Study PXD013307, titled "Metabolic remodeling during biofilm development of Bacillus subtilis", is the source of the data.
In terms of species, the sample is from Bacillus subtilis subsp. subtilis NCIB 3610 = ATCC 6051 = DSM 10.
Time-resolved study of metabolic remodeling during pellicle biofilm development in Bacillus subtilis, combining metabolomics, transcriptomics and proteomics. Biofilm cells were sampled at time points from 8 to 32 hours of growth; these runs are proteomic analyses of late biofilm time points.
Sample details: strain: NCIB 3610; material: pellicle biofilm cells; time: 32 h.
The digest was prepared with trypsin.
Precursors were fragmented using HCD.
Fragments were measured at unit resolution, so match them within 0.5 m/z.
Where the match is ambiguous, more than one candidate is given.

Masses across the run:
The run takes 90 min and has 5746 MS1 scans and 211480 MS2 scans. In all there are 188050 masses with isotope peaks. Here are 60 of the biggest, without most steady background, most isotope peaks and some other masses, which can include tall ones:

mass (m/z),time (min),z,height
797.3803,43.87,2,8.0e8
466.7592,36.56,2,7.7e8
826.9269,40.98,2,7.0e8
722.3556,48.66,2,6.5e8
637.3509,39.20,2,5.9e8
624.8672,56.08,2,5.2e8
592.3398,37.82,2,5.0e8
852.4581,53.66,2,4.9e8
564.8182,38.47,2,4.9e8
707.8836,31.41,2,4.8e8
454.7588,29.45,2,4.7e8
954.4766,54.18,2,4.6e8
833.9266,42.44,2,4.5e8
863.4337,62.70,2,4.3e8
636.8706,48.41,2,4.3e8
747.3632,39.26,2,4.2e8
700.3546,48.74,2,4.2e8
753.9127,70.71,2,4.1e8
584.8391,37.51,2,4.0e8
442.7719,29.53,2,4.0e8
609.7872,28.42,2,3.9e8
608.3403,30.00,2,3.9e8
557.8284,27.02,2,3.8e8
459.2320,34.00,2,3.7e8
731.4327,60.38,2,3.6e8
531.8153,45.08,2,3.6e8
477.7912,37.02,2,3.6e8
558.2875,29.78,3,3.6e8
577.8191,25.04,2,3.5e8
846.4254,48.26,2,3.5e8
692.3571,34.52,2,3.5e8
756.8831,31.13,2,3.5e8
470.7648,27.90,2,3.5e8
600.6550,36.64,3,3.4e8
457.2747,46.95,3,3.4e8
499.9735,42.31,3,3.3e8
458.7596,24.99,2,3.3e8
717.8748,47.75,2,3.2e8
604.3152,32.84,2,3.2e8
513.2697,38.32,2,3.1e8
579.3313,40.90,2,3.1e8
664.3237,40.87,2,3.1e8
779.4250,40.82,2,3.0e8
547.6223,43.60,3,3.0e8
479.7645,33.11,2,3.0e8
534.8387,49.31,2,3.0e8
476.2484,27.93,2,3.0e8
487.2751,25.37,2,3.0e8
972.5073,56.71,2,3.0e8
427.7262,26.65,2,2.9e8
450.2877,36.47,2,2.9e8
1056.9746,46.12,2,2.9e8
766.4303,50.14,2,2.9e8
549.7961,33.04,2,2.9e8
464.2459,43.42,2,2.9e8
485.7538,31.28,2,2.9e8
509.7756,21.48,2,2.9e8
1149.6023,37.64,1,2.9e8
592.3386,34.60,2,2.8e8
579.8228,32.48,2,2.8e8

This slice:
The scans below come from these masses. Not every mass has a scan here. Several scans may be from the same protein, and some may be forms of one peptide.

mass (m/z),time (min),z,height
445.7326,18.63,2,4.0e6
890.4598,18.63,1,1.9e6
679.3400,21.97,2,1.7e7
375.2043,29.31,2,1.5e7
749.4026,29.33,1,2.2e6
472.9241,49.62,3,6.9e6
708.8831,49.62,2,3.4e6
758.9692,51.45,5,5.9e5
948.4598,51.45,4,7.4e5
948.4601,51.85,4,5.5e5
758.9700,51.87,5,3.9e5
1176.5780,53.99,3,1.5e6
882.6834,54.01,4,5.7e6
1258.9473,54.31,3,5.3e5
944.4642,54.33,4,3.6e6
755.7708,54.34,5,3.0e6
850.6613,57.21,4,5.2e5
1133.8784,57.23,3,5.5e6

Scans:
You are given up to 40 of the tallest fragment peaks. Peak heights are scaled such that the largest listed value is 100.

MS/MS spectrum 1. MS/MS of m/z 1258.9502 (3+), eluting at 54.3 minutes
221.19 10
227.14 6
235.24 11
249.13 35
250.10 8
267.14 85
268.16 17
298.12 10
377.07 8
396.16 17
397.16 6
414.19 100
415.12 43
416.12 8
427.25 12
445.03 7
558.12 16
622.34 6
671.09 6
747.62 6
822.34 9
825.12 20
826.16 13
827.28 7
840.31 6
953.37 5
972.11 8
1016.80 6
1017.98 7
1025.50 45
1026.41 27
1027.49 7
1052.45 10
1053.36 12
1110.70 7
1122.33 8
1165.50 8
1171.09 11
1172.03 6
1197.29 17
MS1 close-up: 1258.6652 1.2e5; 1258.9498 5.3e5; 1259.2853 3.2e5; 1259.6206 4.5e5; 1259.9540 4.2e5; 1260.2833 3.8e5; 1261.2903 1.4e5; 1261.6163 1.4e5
Ranked matches:
1) EHFPEAEMIAGTATAGIPHAALAADHLNLPMC[+57.0215]YVR: about even
Protein: Orotate phosphoribosyltransferase (pyrE, P25972), if the peptide is right
Annotated peaks: 414.19 -> b3, 267.14 -> b2, 1025.50 -> y18²⁺, 249.13 -> b2-H2O, 825.12 -> y6 or b25³⁺, 396.16 -> b3-H2O, 1052.45 -> y8, 822.34 -> b7-H2O, 972.11 -> b19-H2O²⁺, 1165.50 -> y9, 840.31 -> b7, 622.34 -> b5-H2O, 397.16 -> b3-H2O M+1, 953.37 -> b8-H2O

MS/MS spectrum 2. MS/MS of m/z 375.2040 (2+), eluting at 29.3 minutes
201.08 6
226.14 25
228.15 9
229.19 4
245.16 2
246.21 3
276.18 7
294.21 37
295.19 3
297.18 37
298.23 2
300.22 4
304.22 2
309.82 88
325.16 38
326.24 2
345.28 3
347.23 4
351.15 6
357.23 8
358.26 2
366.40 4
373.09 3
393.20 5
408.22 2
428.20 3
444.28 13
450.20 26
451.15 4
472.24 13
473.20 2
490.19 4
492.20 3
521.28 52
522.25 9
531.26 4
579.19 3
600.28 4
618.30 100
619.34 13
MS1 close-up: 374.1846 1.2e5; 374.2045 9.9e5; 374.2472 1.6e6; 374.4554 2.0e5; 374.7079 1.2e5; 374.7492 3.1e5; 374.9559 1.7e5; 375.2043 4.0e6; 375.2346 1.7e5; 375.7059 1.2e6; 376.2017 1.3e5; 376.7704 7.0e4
Ranked matches:
1) MPAGVFK: almost certain
Protein: Menaquinol:cytochrome c reductase cytochrome c subunit (qcrC, P46913)
Annotated peaks: 618.30 -> y6, 309.82 -> y6²⁺, 521.28 -> y5, 294.21 -> y2, 450.20 -> y4, 226.14 -> y4²⁺, 619.34 -> y6 M+1, 522.25 -> y5 M+1, 357.23 -> b4, 276.18 -> y2-H2O, 201.08 -> a2, 393.20 -> y3, 300.22 -> b3, 451.15 -> y4 M+1, 358.26 -> b4 M+1

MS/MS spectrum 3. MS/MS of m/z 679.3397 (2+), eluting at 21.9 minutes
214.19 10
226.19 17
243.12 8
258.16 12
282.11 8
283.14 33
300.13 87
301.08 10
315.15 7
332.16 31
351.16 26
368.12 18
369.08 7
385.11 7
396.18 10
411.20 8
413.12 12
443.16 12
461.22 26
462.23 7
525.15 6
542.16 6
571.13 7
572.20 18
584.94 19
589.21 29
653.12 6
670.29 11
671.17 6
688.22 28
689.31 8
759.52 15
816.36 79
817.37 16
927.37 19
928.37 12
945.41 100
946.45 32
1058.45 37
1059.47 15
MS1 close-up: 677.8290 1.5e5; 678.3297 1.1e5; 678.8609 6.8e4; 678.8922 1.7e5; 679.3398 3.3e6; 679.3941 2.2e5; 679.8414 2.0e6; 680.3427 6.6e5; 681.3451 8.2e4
Ranked matches:
1) GNQIEGAVQEGQK: almost certain
Protein: Orotate phosphoribosyltransferase (pyrE, P25972)
Annotated peaks: 945.41 -> y9, 300.13 -> b3, 816.36 -> y8, 1058.45 -> y10, 283.14 -> b3-NH3, 946.45 -> y9 M+1, 332.16 -> y3, 589.21 -> y5, 688.22 -> y6, 461.22 -> y4, 584.94 -> y11-H2O²⁺, 927.37 -> y9-H2O, 572.20 -> y5-NH3, 817.37 -> y8 M+1, 759.52 -> y7, 1059.47 -> y10 M+1, 258.16 -> y2-NH3, 413.12 -> b4, 443.16 -> y4-H2O, 396.18 -> b4-NH3, 282.11 -> b3-H2O, 689.31 -> y6 M+1, 315.15 -> y3-NH3, 385.11 -> a4, 462.23 -> y4 M+1, 542.16 -> b5, 653.12 -> b7-NH3, 525.15 -> b5-NH3

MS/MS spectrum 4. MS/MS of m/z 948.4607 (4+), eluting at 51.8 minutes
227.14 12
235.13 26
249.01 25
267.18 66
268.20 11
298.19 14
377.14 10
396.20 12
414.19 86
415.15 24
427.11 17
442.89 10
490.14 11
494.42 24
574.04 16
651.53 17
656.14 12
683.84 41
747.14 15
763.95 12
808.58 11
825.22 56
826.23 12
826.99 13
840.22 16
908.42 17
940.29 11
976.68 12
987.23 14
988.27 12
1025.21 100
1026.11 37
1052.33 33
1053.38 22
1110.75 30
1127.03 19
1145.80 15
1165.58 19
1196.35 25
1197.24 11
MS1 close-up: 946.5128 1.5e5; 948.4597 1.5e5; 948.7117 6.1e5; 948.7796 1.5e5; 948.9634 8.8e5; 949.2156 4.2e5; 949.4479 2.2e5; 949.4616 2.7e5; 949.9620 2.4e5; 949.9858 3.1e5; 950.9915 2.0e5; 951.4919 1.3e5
Ranked matches:
1) EHFPEAEM[+15.9949]IAGTATAGIPHAALAADHLNLPMC[+57.0215]YVR: highly likely
Protein: Orotate phosphoribosyltransferase (pyrE, P25972)
Annotated peaks: 1025.21 -> y18²⁺, 414.19 -> b3, 267.18 -> b2, 825.22 -> y6, 683.84 -> y18³⁺, 1052.33 -> y8, 249.01 -> b2-H2O, 1196.35 -> y22²⁺, 494.42 -> b8²⁺, 415.15 -> b3 M+1, 1053.38 -> y8 M+1, 1165.58 -> y9, 651.53 -> y17³⁺ or y10²⁺, 840.22 -> b7, 1145.80 -> y21²⁺, 987.23 -> b8, 396.20 -> b3-H2O, 826.23 -> y6 M+1, 763.95 -> y21³⁺, 976.68 -> y17²⁺

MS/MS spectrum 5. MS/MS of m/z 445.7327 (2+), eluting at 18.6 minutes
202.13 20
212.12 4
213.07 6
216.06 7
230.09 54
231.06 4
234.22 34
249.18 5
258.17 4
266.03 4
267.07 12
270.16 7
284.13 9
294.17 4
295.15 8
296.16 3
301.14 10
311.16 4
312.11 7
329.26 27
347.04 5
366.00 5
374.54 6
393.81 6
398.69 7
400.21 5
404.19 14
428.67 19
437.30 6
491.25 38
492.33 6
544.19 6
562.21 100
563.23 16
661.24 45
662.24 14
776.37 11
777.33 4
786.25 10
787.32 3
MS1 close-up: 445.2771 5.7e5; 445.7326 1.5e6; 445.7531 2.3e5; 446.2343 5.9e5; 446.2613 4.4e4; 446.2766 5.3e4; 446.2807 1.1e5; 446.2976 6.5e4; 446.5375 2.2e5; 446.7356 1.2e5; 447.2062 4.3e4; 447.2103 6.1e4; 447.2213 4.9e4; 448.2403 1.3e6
Ranked matches:
1) NDVASGISK: almost certain
Protein: Orotate phosphoribosyltransferase (pyrE, P25972)
Annotated peaks: 562.21 -> y6, 230.09 -> b2, 661.24 -> y7, 491.25 -> y5, 234.22 -> y2, 329.26 -> b3 or y3-H2O, 202.13 -> a2, 563.23 -> y6 M+1, 404.19 -> y4, 662.24 -> y7 M+1, 776.37 -> y8, 301.14 -> a3, 312.11 -> b3-NH3, 216.06 -> y2-H2O, 213.07 -> b2-NH3, 492.33 -> y5 M+1, 400.21 -> b4, 347.04 -> y3, 777.33 -> y8 M+1, 311.16 -> b3-H2O, 212.12 -> b2-H2O

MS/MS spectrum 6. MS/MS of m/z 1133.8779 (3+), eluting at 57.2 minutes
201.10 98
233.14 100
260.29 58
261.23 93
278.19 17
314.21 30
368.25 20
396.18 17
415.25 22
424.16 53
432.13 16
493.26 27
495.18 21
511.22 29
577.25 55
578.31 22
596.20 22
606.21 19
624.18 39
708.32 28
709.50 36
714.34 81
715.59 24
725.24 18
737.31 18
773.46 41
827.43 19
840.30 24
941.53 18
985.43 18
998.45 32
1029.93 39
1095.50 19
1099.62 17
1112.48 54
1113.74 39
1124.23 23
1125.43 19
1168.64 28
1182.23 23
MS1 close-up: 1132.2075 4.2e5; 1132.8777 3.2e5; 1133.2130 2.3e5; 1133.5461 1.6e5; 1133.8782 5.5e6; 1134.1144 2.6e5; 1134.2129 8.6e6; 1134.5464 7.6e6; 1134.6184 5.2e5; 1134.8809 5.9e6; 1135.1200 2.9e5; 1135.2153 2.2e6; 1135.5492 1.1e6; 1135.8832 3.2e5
Ranked matches:
1) AELPYYSLTDYDTLTEVALENGNIHSDDLK: highly likely
Protein: Orotate phosphoribosyltransferase (pyrE, P25972)
Annotated peaks: 201.10 -> b2, 714.34 -> y6, 260.29 -> y2, 577.25 -> y5, 1112.48 -> y10, 1029.93 -> y27³⁺, 998.45 -> y9, 314.21 -> b3, 1124.23 -> y20²⁺, 578.31 -> y5 M+1, 1095.50 -> y10-NH3, 827.43 -> y7, 737.31 -> b6, 985.43 -> y18²⁺, 941.53 -> y8

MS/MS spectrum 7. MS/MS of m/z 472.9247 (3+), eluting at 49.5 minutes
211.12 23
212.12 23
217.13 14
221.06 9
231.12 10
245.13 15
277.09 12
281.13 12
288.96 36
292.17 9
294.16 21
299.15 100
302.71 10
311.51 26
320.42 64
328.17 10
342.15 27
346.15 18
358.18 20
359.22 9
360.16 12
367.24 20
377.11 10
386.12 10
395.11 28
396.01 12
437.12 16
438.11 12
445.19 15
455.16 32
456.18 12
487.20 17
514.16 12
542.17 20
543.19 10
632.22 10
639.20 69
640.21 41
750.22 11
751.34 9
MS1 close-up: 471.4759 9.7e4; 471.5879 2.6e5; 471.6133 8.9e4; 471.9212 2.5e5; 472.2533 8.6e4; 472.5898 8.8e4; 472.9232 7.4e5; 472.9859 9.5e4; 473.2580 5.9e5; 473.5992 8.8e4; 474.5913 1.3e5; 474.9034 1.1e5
Ranked matches:
1) YKPLFEPFTFK: almost certain
Protein: Probable NADH-dependent flavin oxidoreductase YqiG (yqiG, P54524)
Annotated peaks: 639.20 -> y5, 320.42 -> y5²⁺, 395.11 -> y3, 294.16 -> y2, 542.17 -> y4, 277.09 -> y2-NH3, 377.11 -> y3-H2O, 292.17 -> b2

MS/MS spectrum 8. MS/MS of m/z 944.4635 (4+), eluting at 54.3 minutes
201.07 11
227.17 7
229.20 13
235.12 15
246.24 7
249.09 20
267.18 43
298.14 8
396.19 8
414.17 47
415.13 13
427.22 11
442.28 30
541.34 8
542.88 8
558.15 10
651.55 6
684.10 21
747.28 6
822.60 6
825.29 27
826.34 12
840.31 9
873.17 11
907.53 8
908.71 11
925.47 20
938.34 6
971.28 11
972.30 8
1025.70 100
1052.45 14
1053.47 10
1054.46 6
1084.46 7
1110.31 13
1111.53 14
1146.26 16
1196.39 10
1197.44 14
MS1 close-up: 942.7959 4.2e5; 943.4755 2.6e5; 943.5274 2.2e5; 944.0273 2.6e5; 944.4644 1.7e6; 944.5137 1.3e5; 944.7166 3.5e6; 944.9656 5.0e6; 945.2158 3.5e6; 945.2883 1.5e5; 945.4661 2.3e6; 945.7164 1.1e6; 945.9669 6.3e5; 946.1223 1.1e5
Against scan 4, this peptide measures about 15.99 Da lighter. The peaks in common include that scan's b2, b3, b7, y6, y8 and y22²⁺. Moved by the same mass: that scan's b8 to 971.28.
Ranked matches:
1) EHFPEAEMIAGTATAGIPHAALAADHLNLPMC[+57.0215]YVR: highly likely
Protein: Orotate phosphoribosyltransferase (pyrE, P25972)
Annotated peaks: 414.17 -> b3, 267.18 -> b2, 825.29 -> y6, 249.09 -> b2-H2O, 1052.45 -> y8, 415.13 -> b3 M+1, 1110.31 -> y20²⁺, 826.34 -> y6 M+1, 908.71 -> b27³⁺, 971.28 -> b8, 1053.47 -> y8 M+1, 1196.39 -> y22²⁺, 840.31 -> b7, 396.19 -> b3-H2O, 542.88 -> b9²⁺, 972.30 -> b8 M+1, 1084.46 -> b9, 938.34 -> y7

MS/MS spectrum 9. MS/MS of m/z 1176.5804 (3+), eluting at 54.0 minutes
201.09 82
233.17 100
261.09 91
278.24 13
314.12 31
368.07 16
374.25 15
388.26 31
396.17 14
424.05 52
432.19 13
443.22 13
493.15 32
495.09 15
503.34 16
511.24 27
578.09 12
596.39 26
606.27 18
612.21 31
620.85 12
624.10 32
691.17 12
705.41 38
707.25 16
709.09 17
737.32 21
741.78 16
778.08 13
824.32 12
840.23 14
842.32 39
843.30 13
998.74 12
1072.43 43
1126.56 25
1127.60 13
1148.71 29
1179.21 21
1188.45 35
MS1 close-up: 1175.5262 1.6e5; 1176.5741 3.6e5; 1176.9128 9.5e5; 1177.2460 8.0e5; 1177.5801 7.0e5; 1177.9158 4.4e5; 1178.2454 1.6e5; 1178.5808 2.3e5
Relative to scan 6, the neutral mass is about 128.11 Da heavier. The peaks in common include scan 6's b2, b3 and b6. Shifted by that mass, divided by the ion's charge: that scan's y2 to 388.26 (y3 here), y5 to 705.41 (y6 here), y6 to 842.32 (y7 here), y9 to 1126.56 (y10 here), y20²⁺ to 1188.45 (y21²⁺ here).
Ranked matches:
1) AELPYYSLTDYDTLTEVALENGNIHSDDLKK: highly likely
Protein: Orotate phosphoribosyltransferase (pyrE, P25972)
Annotated peaks: 201.09 -> b2, 1072.43 -> y28³⁺, 842.32 -> y7, 705.41 -> y6, 1188.45 -> y21²⁺, 388.26 -> y3, 314.12 -> b3, 1126.56 -> y10, 1179.21 -> y21-H2O²⁺, 737.32 -> b6, 741.78 -> y13²⁺, 503.34 -> y4, 1127.60 -> y10 M+1, 843.30 -> y7 M+1, 620.85 -> y11²⁺, 998.74 -> y18²⁺, 824.32 -> b7

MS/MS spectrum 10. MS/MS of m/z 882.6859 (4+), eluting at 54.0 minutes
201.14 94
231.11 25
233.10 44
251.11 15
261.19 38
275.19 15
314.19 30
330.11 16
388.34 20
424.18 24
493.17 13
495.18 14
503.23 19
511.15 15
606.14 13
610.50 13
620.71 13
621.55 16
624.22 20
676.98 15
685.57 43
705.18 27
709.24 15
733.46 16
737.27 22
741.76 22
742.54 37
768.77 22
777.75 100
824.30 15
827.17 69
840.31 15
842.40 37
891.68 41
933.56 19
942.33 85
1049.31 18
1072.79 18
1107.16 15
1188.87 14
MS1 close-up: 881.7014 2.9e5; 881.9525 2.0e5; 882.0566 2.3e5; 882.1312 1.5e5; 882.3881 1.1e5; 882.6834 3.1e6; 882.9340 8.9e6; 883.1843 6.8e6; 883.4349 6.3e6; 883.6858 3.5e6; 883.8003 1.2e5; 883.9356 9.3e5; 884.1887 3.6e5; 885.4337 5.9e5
Same neutral mass as scan 9, in a different charge state and at about the same time. Shared peaks include that scan's b6, b7, y3, y4, y6, y7, y11²⁺ and y13²⁺.
Ranked matches:
1) AELPYYSLTDYDTLTEVALENGNIHSDDLKK: almost certain
Protein: Orotate phosphoribosyltransferase (pyrE, P25972)
Annotated peaks: 777.75 -> y14²⁺, 201.14 -> b2, 942.33 -> y17²⁺, 827.17 -> y15²⁺, 685.57 -> y12²⁺, 891.68 -> y16²⁺, 842.40 -> y7, 314.19 -> b3, 705.18 -> y6, 737.27 -> b6, 741.76 -> y13²⁺, 388.34 -> y3, 503.23 -> y4, 1049.31 -> y19²⁺, 709.24 -> a6, 275.19 -> y2, 824.30 -> b7, 620.71 -> y11²⁺

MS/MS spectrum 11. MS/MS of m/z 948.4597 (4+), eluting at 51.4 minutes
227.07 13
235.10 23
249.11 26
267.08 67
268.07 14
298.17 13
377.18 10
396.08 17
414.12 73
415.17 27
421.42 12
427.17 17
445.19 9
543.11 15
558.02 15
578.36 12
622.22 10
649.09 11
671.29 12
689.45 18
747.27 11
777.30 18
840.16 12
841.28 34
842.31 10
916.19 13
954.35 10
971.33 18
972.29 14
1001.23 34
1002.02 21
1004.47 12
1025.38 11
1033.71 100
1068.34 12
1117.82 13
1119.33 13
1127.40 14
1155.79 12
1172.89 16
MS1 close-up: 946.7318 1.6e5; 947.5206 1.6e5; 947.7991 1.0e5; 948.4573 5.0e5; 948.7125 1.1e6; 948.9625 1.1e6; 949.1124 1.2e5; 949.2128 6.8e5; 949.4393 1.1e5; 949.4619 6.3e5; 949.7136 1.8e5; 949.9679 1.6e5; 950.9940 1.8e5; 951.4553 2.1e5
The same precursor as scan 4 and at about the same time. A modification may sit on another residue here, which would move the fragments between the two sites. The peaks in common include scan 4's b2, b3 and b7.
Ranked matches:
1) EHFPEAEMIAGTATAGIPHAALAADHLNLPM[+15.9949]C[+57.0215]YVR: highly likely
Protein: Orotate phosphoribosyltransferase (pyrE, P25972)
Annotated peaks: 414.12 -> b3, 267.08 -> b2, 841.28 -> y6, 415.17 -> b3 M+1, 249.11 -> b2-H2O, 971.33 -> b8, 396.08 -> b3-H2O, 972.29 -> b8 M+1, 1117.82 -> y20²⁺, 916.19 -> y16²⁺, 1068.34 -> y8, 840.16 -> b7, 578.36 -> b10²⁺, 954.35 -> y7, 622.22 -> b5-H2O, 842.31 -> y6 M+1

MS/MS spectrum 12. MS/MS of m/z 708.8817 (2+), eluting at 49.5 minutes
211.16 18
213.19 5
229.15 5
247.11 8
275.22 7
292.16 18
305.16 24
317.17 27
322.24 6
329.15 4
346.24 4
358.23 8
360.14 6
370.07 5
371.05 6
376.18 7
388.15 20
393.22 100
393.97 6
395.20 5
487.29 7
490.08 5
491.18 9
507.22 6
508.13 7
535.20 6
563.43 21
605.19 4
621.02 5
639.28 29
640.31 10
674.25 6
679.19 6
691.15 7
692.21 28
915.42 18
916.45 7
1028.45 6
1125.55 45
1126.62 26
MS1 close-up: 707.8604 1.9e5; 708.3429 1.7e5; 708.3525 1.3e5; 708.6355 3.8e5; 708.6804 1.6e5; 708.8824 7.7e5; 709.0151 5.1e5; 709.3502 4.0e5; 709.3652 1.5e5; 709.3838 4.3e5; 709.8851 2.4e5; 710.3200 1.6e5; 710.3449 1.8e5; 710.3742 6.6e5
Ranked matches:
1) YKPLFEPFTFK: almost certain
Protein: Probable NADH-dependent flavin oxidoreductase YqiG (yqiG, P54524)
Annotated peaks: 1125.55 -> y9, 639.28 -> y5, 1126.62 -> y9 M+1, 563.43 -> y9²⁺, 292.16 -> b2, 915.42 -> y7, 640.31 -> y5 M+1, 916.45 -> y7 M+1, 275.22 -> b2-NH3, 371.05 -> b3-H2O, 1028.45 -> y8

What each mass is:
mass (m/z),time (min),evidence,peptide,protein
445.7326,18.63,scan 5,NDVASGISK,pyrE
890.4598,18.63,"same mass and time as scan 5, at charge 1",NDVASGISK,pyrE
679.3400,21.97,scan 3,GNQIEGAVQEGQK,pyrE
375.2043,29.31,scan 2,MPAGVFK,qcrC
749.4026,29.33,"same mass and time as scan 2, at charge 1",MPAGVFK,qcrC
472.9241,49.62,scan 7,YKPLFEPFTFK,yqiG
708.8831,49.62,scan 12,YKPLFEPFTFK,yqiG
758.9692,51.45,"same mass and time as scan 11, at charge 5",EHFPEAEMIAGTATAGIPHAALAADHLNLPM[+15.9949]C[+57.0215]YVR,pyrE
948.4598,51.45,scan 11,EHFPEAEMIAGTATAGIPHAALAADHLNLPM[+15.9949]C[+57.0215]YVR,pyrE
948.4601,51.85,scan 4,EHFPEAEM[+15.9949]IAGTATAGIPHAALAADHLNLPMC[+57.0215]YVR,pyrE
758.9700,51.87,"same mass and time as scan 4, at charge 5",EHFPEAEM[+15.9949]IAGTATAGIPHAALAADHLNLPMC[+57.0215]YVR,pyrE
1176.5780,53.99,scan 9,AELPYYSLTDYDTLTEVALENGNIHSDDLKK,pyrE
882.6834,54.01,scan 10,AELPYYSLTDYDTLTEVALENGNIHSDDLKK,pyrE
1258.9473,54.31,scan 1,EHFPEAEMIAGTATAGIPHAALAADHLNLPMC[+57.0215]YVR (uncertain),"pyrE, if the peptide is right"
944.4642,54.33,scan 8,EHFPEAEMIAGTATAGIPHAALAADHLNLPMC[+57.0215]YVR,pyrE
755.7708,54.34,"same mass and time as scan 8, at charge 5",EHFPEAEMIAGTATAGIPHAALAADHLNLPMC[+57.0215]YVR,pyrE
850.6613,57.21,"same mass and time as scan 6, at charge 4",AELPYYSLTDYDTLTEVALENGNIHSDDLK,pyrE
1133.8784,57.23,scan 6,AELPYYSLTDYDTLTEVALENGNIHSDDLK,pyrE

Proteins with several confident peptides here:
- Scans 3, 4, 5, 6, 8, 9, 10 and 11: 5 peptides of Orotate phosphoribosyltransferase (pyrE, P25972). These scans cover residues 54-62, 66-100, 109-121 and 170-200 of its 216 residues. Scan 1 may belong here too.